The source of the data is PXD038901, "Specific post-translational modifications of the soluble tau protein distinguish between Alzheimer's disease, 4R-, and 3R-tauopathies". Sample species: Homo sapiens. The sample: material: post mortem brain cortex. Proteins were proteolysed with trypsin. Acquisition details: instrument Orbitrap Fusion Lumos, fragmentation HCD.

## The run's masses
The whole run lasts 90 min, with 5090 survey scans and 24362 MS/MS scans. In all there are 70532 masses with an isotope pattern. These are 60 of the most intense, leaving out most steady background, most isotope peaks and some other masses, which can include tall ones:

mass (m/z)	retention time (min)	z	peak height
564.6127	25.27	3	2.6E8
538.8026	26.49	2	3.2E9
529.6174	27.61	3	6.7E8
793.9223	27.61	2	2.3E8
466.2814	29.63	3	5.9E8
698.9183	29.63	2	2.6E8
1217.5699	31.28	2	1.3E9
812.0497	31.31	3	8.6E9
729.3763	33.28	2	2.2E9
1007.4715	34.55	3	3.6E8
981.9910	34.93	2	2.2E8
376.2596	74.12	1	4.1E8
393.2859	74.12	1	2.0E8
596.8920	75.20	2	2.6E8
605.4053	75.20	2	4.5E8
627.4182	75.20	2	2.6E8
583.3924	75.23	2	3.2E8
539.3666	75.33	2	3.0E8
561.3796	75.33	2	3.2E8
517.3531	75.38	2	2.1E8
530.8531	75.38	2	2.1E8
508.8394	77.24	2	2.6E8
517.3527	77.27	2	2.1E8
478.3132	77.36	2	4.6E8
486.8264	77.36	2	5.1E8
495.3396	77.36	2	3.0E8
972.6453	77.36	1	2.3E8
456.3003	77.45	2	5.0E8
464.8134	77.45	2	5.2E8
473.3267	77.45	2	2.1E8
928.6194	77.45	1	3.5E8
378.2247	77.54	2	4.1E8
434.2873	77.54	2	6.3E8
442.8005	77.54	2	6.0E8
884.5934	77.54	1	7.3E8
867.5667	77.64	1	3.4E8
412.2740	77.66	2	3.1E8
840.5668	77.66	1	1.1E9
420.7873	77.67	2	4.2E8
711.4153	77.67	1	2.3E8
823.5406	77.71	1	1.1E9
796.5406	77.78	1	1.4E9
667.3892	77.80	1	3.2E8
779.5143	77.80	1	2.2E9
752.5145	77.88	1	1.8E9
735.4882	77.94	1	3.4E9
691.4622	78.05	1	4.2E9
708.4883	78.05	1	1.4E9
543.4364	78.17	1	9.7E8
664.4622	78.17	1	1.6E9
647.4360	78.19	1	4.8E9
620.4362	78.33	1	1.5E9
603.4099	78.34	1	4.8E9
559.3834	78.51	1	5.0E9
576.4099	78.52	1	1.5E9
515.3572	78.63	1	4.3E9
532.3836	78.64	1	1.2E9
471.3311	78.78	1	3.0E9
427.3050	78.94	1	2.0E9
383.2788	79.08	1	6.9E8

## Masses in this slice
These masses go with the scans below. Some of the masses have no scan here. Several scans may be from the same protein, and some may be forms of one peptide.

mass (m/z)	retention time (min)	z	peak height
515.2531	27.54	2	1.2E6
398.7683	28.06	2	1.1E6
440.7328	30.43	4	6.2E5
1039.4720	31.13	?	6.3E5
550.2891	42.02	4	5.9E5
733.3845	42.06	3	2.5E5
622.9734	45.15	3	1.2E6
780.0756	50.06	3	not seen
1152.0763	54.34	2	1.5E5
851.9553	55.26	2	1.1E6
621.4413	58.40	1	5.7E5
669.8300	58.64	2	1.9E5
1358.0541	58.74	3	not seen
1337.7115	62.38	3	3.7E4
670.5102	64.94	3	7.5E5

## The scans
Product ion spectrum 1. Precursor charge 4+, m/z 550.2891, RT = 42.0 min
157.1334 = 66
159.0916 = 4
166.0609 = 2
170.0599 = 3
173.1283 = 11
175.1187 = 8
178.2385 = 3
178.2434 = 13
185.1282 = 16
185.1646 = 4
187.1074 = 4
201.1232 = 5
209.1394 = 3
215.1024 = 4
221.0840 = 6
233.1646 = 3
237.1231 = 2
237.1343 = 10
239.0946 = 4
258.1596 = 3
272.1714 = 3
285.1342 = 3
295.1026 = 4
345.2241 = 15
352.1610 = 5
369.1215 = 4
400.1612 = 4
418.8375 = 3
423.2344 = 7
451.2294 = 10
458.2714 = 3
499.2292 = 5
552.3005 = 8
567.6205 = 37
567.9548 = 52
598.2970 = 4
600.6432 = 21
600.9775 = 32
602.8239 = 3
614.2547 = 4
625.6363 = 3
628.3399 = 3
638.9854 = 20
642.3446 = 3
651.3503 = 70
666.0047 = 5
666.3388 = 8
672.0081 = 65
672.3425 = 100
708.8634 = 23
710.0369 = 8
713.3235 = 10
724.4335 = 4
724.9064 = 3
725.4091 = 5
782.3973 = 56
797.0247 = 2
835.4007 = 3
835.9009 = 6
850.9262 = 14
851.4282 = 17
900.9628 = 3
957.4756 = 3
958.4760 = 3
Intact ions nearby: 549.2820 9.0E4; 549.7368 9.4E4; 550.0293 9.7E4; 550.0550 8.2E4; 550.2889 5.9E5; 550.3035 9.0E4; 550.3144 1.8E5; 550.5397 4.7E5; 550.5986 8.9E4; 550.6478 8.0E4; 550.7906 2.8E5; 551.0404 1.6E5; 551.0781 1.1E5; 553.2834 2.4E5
Ranking:
#1 AIVDVHFDPTTAFRAPDVAR (99%)
What each peak is:
ion	m/z
a2	157.1334
y1	175.1187
b2	185.1282
internal VD-CO	187.1074
internal VH-CO	209.1394
internal VD	215.1024
internal VH	237.1343
internal HF	285.1342
y3	345.2241
internal DVH	352.1610
internal HFD	400.1612
internal VDVH	451.2294
internal DVHF	499.2292
y10++	552.3005
y15+++	567.6205
y15+++ 13C	567.9548
y16+++	600.6432
y16+++ 13C	600.9775
y11++	602.8239
y6	628.3399
y17+++	638.9854
y12-H2O++	642.3446
y12++	651.3503
y18+++	672.0081
y18+++ 13C	672.3425
y13++	708.8634
y14++	782.3973
y15++	850.9262
y15++ 13C	851.4282

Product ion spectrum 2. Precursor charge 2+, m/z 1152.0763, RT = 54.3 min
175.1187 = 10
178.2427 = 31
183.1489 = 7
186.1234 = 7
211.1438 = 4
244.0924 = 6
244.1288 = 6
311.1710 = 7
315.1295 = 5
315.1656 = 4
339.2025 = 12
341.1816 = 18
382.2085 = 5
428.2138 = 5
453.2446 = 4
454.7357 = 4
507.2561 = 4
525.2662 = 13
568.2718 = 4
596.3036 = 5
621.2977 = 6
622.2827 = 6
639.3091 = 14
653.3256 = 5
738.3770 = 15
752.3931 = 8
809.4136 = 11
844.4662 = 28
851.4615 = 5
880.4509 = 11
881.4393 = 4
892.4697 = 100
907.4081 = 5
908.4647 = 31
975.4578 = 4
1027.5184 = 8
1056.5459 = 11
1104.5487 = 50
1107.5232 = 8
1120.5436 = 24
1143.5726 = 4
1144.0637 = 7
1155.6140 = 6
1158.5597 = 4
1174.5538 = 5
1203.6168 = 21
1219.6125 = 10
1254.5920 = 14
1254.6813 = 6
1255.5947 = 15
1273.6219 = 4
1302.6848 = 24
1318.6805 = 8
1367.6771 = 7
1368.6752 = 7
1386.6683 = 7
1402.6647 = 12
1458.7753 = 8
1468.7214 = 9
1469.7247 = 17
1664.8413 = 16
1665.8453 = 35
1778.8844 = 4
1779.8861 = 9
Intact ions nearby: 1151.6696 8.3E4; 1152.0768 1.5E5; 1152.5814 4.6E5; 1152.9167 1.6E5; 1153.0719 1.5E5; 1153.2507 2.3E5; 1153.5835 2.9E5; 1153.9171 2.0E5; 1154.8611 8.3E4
Ranking:
#1 (pyro)-QVEGKNPVTIFSLATNEMWR (90%)
What each peak is:
ion	m/z
y1	175.1187
internal NPV	311.1710
internal EGK	315.1656
b5-H2O	507.2561
b5	525.2662
b6-H2O	621.2977
b6-NH3	622.2827
b6	639.3091
y15-NH3++	881.4393
y7	907.4081
y9	1107.5232
p-NH3++	1143.5726
y10	1254.5920
y10 13C	1255.5947
y11	1367.6771
y11 13C	1368.6752
y12	1468.7214
y14	1664.8413
b16-NH3	1665.8453
y15	1778.8844
Probably co-isolated: ALQDPNVAAFM(ox)VEPIQGEAGVVVPDPGYLMGVR/3 at m/z 1152.58, with b4 428.2138, b7 738.3770, b8 809.4136, b9 880.4509, y8 892.4697, b10 1027.5184, y10 1104.5487, b11 1174.5538, y11 1203.6168, b12 1273.6219, y12 1302.6848, b13 1402.6647, y14 1458.7753

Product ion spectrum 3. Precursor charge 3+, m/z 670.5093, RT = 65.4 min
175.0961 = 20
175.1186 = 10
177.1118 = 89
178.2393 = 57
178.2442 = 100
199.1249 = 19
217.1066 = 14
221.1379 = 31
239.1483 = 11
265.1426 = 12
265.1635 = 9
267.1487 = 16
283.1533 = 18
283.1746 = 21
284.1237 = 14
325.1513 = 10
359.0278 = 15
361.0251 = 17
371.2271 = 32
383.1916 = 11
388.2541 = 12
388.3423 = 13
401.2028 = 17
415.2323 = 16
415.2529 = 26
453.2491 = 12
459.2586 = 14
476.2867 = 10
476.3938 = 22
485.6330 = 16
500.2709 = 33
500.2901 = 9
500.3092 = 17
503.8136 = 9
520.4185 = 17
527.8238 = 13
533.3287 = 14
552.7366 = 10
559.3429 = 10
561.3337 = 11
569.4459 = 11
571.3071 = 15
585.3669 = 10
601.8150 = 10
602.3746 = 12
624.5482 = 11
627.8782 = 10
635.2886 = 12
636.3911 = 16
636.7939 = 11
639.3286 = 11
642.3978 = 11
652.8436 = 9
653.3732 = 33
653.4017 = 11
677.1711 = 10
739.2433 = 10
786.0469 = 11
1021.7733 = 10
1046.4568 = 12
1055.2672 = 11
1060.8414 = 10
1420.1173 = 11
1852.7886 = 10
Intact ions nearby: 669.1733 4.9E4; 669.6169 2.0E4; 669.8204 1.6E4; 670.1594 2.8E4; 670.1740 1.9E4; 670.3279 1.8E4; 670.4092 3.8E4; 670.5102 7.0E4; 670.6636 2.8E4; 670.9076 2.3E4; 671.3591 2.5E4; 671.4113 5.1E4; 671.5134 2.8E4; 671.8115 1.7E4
Ranking: no peptide assigned

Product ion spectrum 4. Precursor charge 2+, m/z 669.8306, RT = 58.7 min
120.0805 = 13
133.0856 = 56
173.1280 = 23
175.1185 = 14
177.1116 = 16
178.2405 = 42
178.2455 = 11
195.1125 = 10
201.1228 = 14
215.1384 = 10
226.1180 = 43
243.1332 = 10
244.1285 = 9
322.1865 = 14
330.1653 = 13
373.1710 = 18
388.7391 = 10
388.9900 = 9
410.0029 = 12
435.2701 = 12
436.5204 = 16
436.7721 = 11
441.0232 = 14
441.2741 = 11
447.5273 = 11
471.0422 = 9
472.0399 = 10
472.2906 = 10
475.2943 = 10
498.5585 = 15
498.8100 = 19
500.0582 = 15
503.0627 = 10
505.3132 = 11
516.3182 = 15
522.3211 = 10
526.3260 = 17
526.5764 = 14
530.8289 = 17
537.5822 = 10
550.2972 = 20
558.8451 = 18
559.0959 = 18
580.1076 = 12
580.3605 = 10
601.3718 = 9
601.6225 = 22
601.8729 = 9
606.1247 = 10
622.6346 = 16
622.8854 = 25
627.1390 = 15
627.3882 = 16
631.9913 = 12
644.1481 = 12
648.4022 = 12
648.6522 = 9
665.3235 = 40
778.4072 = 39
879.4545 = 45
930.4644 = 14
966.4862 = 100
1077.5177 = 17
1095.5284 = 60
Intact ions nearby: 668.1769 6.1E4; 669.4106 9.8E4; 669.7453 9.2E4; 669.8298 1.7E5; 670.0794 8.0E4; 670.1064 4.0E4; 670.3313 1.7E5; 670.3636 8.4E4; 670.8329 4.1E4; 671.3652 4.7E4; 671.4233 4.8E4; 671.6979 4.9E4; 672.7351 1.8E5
Ranking:
#1 (carb)-SIESTLDDLFR (90%)
What each peak is:
ion	m/z
immonium F	120.0805
y1	175.1185
b2-H2O	226.1180
b2	244.1285
y2	322.1865
internal IES	330.1653
b3	373.1710
y3	435.2701
y4	550.2972
y5	665.3235
y6	778.4072
y7	879.4545
y8	966.4862
y9-H2O	1077.5177
y9	1095.5284

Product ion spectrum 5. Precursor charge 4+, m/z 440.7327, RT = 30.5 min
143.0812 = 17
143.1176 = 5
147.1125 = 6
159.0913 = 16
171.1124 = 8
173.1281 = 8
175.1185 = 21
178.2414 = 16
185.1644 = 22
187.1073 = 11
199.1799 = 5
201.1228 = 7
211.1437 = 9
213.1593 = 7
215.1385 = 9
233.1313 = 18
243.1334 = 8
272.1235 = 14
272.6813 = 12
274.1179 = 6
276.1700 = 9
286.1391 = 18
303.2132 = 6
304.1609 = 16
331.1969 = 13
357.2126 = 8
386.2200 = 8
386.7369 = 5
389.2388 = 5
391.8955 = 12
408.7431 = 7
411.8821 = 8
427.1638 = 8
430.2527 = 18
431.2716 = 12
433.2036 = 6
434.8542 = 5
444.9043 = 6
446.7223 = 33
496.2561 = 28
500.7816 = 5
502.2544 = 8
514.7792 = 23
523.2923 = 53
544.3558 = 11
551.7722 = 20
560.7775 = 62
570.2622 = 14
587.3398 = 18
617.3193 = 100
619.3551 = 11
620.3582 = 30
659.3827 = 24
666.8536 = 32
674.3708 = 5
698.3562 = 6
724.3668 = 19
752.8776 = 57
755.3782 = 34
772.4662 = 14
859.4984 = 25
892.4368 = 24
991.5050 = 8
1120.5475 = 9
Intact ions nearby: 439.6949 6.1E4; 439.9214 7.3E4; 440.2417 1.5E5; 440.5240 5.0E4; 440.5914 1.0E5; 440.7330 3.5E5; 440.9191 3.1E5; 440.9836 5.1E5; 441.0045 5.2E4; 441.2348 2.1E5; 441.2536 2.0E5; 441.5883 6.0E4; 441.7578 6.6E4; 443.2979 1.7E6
Ranking:
#1 (carb)-VLGDVIEVHGKHEER (75%)
What each peak is:
ion	m/z
b1	143.0812
internal LG-CO	143.1176
internal LG	171.1124
y1	175.1185
internal VI-CO	185.1644
internal VI	213.1593
internal IE-CO	215.1385
internal IE	243.1334
internal GDV	272.1235
internal LGD	286.1391
y2	304.1609
y10+++	411.8821
y3	433.2036
y11+++	444.9043
y7++	446.7223
y8++	496.2561
y13+++	502.2544
y9-H2O++	551.7722
y9++	560.7775
y4	570.2622
y10++	617.3193
y11++	666.8536
y5	698.3562
y12++	724.3668
y13++	752.8776
y6	755.3782
y7	892.4368
y8	991.5050
y9	1120.5475

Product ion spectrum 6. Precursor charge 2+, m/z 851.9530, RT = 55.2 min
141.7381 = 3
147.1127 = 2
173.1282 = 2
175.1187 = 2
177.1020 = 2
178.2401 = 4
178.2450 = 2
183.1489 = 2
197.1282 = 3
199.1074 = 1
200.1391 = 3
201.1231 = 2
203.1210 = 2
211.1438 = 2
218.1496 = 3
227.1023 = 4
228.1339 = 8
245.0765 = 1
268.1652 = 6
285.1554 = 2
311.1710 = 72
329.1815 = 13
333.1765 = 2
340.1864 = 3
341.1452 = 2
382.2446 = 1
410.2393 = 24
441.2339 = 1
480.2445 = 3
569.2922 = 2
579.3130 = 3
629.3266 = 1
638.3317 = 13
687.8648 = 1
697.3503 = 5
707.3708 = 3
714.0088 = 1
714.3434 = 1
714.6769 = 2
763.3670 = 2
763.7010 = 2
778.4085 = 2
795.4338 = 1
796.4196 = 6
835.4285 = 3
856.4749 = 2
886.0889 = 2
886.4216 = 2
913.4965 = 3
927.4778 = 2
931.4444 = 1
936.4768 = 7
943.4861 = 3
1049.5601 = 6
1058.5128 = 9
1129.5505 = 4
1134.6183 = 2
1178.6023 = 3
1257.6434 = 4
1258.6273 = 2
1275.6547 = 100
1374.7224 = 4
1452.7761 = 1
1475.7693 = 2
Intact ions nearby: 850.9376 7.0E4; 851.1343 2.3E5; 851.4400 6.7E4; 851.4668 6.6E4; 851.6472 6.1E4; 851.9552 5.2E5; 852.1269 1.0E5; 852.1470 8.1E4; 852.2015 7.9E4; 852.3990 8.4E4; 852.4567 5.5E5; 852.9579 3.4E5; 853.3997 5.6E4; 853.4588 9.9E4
Ranking:
#1 (carb)-ALTVPELTQQVFDAK (85%)
What each peak is:
ion	m/z
y1	147.1127
internal VP	197.1282
internal PE-CO	199.1074
a2	200.1391
y2-NH3	201.1231
y2	218.1496
internal PE	227.1023
b2	228.1339
b3-H2O	311.1710
b3	329.1815
y3	333.1765
internal PEL	340.1864
b4-H2O	410.2393
internal PELT	441.2339
y4	480.2445
internal PELTQ	569.2922
y5	579.3130
y11-H2O++	629.3266
y11++	638.3317
y12++	687.8648
internal PELTQQ	697.3503
y6	707.3708
y7	835.4285
y8	936.4768
y9	1049.5601
y10	1178.6023
y11-H2O	1257.6434
y11-NH3	1258.6273
y11	1275.6547
y12	1374.7224
y13	1475.7693

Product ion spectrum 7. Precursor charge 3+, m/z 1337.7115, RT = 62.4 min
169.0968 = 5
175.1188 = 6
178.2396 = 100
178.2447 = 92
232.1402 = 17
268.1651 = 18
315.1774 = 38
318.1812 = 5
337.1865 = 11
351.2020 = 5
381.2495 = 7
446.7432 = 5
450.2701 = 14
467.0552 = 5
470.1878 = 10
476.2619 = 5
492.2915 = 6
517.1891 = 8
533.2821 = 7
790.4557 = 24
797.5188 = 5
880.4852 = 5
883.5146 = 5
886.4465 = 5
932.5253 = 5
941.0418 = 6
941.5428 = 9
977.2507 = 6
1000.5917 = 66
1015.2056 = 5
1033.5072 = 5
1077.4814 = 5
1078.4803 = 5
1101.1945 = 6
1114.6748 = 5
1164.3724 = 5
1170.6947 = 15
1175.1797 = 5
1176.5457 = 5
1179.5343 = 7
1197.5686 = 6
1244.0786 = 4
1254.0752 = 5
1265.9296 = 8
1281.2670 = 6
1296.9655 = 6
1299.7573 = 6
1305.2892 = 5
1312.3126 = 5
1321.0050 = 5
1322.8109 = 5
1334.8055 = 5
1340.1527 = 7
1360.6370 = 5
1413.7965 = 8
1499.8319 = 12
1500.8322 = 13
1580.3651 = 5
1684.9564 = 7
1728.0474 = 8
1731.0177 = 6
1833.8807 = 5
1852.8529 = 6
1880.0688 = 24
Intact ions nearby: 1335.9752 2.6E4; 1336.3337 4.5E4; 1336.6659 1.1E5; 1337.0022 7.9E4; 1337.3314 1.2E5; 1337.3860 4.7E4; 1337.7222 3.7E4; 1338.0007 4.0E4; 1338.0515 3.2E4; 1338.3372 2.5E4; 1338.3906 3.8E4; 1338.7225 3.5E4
Ranking:
#1 SAQDDIFTQAVNMAGLPAVSIPVALSNQ(deam)GLPIGLQFIGR selected as M+1 (45%)
#2 SAQDDIFTQAVNMAGLPAVSIPVALSN(deam)QGLPIGLQFIGR selected as M+1 (25%)
#3 SAQDDIFTQAVNMAGLPAVSIPVALSNQGLPIGLQFIGR selected as M+2 (15%)
A deamidated peptide is hard to tell from a heavier isotope of the unmodified one.
What each peak is for the first candidate:
ion	m/z
y1	175.1188
y2	232.1402
internal GLP	268.1651
internal FIG	318.1812
internal LPAV	381.2495
y4	492.2915
b5	517.1891
y7	790.4557
y17-H2O++	883.5146
y18-NH3++	932.5253
y18++	941.0418
y18++ 13C	941.5428
y9	1000.5917
b10	1077.4814
b10 13C	1078.4803
y11	1170.6947
b11	1176.5457
y12	1299.7573
y13	1413.7965
y14	1500.8322
y16	1684.9564

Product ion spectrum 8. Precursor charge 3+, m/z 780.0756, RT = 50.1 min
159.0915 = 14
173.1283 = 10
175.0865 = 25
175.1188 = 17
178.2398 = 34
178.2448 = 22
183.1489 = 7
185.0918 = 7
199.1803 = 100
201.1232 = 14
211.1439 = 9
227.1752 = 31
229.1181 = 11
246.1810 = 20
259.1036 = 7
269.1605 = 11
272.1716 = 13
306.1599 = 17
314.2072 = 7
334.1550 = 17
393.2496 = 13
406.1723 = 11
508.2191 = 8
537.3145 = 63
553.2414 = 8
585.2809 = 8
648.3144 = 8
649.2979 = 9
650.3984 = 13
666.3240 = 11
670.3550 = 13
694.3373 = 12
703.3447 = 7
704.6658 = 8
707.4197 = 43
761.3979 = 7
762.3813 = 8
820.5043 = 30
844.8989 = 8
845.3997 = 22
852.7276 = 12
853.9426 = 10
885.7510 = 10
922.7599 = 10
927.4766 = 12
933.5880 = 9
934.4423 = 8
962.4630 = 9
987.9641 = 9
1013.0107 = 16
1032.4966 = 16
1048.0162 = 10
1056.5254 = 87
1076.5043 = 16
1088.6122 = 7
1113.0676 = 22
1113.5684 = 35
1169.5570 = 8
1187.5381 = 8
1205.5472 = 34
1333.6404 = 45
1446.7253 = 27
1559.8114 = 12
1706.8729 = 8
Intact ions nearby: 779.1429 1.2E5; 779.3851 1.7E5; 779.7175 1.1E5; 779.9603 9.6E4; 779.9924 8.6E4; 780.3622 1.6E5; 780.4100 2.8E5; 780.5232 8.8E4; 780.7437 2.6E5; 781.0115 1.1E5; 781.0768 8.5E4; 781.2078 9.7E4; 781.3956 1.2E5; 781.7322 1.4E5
Ranking:
#1 ILSGNFFLLKENYENYFVK (99%)
What each peak is:
ion	m/z
internal LS-CO	173.1283
a2	199.1803
internal LS	201.1232
b2	227.1752
y2	246.1810
internal SGN	259.1036
b3	314.2072
y3	393.2496
internal SGNF	406.1723
y5	670.3550
b7-H2O	761.3979
b7-NH3	762.3813
y13++	853.9426
y14++	927.4766
y7	962.4630
y16++	1013.0107
y17-NH3++	1048.0162
y17++	1056.5254
y8	1076.5043
y18++	1113.0676
y18++ 13C	1113.5684
y9-H2O	1187.5381
y9	1205.5472
y10	1333.6404
y11	1446.7253
y12	1559.8114
y13	1706.8729

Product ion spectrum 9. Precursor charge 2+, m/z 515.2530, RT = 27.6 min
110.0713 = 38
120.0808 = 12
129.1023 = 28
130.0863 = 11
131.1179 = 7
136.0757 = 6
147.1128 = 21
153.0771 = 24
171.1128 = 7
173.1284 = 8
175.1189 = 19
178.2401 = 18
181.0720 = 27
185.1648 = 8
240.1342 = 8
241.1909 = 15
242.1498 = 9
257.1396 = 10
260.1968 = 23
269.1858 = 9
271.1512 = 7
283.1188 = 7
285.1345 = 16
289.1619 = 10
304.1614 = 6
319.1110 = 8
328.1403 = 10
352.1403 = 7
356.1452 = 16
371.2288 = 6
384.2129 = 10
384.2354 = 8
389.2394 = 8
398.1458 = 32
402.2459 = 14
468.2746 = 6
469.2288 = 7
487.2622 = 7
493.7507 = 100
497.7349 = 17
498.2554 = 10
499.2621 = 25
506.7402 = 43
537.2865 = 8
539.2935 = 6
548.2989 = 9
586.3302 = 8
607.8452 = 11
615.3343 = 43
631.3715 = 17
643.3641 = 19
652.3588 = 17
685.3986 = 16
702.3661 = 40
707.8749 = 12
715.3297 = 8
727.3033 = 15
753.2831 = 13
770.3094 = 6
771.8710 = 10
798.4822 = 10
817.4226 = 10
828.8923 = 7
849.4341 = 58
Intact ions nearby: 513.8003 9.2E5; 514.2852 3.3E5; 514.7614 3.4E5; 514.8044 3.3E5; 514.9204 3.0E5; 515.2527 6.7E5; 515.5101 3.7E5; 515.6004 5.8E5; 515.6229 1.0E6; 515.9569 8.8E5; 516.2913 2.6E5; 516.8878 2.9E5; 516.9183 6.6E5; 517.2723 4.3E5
Ranking:
#1 (carb)-HFSPEELK (90%)
What each peak is:
ion	m/z
immonium H	110.0713
immonium F	120.0808
y1-H2O	129.1023
y1-NH3	130.0863
y1	147.1128
a1	153.0771
b1	181.0720
y2	260.1968
b2	328.1403
internal PEE	356.1452
y3-H2O	371.2288
y3	389.2394
internal PEEL	469.2288
p-NH3++	506.7402
y5	615.3343
y6	702.3661
b6	770.3094
y7	849.4341

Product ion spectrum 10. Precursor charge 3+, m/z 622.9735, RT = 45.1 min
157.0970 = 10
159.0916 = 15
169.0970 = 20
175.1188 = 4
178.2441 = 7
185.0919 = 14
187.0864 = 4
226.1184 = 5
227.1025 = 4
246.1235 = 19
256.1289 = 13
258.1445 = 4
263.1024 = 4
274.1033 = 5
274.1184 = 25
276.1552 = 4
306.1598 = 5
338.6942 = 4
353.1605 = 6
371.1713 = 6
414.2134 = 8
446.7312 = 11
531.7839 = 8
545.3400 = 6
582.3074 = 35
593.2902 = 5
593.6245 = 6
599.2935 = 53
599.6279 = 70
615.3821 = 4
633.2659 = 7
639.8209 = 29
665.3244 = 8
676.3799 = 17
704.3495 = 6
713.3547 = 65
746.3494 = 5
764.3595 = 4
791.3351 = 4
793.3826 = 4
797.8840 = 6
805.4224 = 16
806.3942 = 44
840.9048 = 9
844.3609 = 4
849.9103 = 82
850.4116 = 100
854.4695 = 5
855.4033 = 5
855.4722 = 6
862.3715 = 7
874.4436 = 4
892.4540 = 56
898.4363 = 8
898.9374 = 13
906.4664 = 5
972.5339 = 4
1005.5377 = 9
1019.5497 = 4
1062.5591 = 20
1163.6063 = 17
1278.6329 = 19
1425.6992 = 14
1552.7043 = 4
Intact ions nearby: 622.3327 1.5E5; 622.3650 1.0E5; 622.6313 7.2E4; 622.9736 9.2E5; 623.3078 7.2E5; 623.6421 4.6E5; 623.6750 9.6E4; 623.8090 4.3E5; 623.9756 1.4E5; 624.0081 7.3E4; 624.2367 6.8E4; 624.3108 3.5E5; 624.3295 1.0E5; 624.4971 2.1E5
Ranking:
#1 APSWFDTGLSEMRLEK (99%)
What each peak is:
ion	m/z
internal PS-CO	157.0970
immonium W	159.0916
b2	169.0970
internal PS	185.0919
internal SW-CO	246.1235
b3	256.1289
y2-H2O	258.1445
internal FD	263.1024
internal DTG	274.1033
internal SW	274.1184
y2	276.1552
y5++	338.6942
internal PSW-H2O	353.1605
internal PSW	371.1713
y7++	446.7312
y9++	531.7839
y4	545.3400
y10++	582.3074
y15+++	599.2935
y15+++ 13C	599.6279
internal PSWFD	633.2659
y11++	639.8209
y5	676.3799
y12-H2O++	704.3495
y12++	713.3547
y13-NH3++	797.8840
y6	805.4224
y13++	806.3942
y14-H2O++	840.9048
b8-H2O	844.3609
y14++	849.9103
y14++ 13C	850.4116
b8	862.3715
y7-H2O	874.4436
y7	892.4540
y15++	898.4363
y15++ 13C	898.9374
y8	1005.5377
y9	1062.5591
y10	1163.6063
y11	1278.6329
y12	1425.6992

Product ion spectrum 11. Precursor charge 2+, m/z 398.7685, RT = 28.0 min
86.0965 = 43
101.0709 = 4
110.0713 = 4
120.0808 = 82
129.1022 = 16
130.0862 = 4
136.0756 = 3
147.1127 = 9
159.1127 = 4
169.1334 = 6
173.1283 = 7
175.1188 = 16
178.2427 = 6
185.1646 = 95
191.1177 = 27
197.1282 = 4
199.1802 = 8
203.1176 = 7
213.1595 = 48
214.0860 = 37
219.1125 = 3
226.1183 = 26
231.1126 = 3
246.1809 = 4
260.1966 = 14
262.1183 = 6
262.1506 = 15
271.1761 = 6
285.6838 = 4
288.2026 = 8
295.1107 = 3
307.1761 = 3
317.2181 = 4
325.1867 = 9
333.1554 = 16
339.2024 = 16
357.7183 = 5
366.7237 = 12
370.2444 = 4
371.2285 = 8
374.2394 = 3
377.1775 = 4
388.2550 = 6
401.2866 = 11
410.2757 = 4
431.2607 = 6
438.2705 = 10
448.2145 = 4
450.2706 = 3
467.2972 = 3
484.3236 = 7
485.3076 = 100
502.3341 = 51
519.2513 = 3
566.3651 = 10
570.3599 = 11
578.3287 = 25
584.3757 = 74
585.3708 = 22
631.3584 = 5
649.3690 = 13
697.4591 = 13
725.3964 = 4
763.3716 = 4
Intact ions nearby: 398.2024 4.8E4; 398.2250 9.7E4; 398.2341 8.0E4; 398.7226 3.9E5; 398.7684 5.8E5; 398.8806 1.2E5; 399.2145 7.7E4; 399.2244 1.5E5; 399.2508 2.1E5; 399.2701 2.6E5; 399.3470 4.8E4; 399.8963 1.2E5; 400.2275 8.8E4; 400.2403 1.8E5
Ranking:
#1 VIVPQLK (99%)
What each peak is:
ion	m/z
immonium L/I	86.0965
immonium Q	101.0709
y1-H2O	129.1022
y1-NH3	130.0862
y1	147.1127
internal VP-CO	169.1334
a2	185.1646
internal VP	197.1282
b2	213.1595
internal PQ	226.1183
y2	260.1966
internal VPQ	325.1867
internal PQL	339.2024
y3-H2O	370.2444
y3-NH3	371.2285
y3	388.2550
internal IVPQ	438.2705
y4-H2O	467.2972
y4	485.3076
y5	584.3757
y6	697.4591

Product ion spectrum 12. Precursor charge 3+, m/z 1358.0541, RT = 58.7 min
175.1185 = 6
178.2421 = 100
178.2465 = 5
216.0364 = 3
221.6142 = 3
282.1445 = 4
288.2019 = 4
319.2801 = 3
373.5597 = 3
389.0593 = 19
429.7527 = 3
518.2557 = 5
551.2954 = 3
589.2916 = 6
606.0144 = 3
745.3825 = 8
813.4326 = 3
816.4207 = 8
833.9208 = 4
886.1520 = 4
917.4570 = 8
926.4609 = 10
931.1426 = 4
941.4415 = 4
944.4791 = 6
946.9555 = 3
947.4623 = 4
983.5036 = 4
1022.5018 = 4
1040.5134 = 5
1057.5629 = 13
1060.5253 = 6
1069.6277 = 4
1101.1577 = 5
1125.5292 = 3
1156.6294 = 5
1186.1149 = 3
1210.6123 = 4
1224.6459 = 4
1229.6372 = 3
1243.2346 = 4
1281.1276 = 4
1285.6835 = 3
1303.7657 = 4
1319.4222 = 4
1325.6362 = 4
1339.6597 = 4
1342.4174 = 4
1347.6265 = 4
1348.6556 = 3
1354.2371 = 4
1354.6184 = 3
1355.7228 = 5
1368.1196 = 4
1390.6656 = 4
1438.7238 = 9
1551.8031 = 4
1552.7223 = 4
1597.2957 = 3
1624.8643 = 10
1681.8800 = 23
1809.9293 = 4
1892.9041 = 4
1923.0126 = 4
Ranking:
#1 ELQNQGRDVGLEVLDNALLALQGPTAAQVLQAGVADDLR selected as M+1 (95%)
What each peak is:
ion	m/z
y1	175.1185
y2	288.2019
y4	518.2557
y5	589.2916
y7	745.3825
y8	816.4207
b15++	833.9208
b17-H2O++	917.4570
b17++	926.4609
b8	941.4415
y9	944.4791
b9-H2O	1022.5018
b9	1040.5134
y10	1057.5629
y11	1156.6294
b11	1210.6123
b12	1339.6597
y13	1355.7228
b13	1438.7238
b14	1551.8031
y16	1624.8643
y17	1681.8800
y18	1809.9293
y19	1923.0126

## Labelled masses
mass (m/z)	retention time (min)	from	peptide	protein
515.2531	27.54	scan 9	(carb)-HFSPEELK	CRYAB
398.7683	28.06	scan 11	VIVPQLK	AMT
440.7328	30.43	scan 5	(carb)-VLGDVIEVHGKHEER (uncertain)	CRYAB, if the peptide is right
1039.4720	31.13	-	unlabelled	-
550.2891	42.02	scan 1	AIVDVHFDPTTAFRAPDVAR	AGRN
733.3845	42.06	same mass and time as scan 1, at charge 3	AIVDVHFDPTTAFRAPDVAR	AGRN
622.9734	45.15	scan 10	APSWFDTGLSEMRLEK	CRYAB
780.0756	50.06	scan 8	ILSGNFFLLKENYENYFVK	QRSL1
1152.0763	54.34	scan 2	(pyro)-QVEGKNPVTIFSLATNEMWR	SSBP1
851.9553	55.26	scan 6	(carb)-ALTVPELTQQVFDAK	TUBB
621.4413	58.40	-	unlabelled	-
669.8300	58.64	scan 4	(carb)-SIESTLDDLFR	AGRN
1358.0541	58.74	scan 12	ELQNQGRDVGLEVLDNALLALQGPTAAQVLQAGVADDLR selected as M+1	AMT
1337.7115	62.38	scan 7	SAQDDIFTQAVNMAGLPAVSIPVALSNQ(deam)GLPIGLQFIGR selected as M+1 (uncertain)	QRSL1
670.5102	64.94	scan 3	unlabelled	-

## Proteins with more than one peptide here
- Scans 1 and 4: 2 peptides of Agrin (AGRN, O00468). These scans cover residues 1168-1178 and 1202-1221 of its 2068 residues.
- Scans 7 and 8: 2 peptides of Glutamyl-tRNA(Gln) amidotransferase subunit A, mitochondrial (QRSL1, Q9H0R6). These scans cover residues 377-395 and 442-480 of its 528 residues.
- Scans 9 and 10: 2 peptides of Alpha-crystallin B chain (CRYAB, P02511). These scans cover residues 57-72 and 83-90 of its 175 residues. Scan 5 may belong here too.
- Scans 11 and 12: 2 peptides of Aminomethyltransferase, mitochondrial (AMT, P48728). These scans cover residues 162-200 and 307-313 of its 403 residues.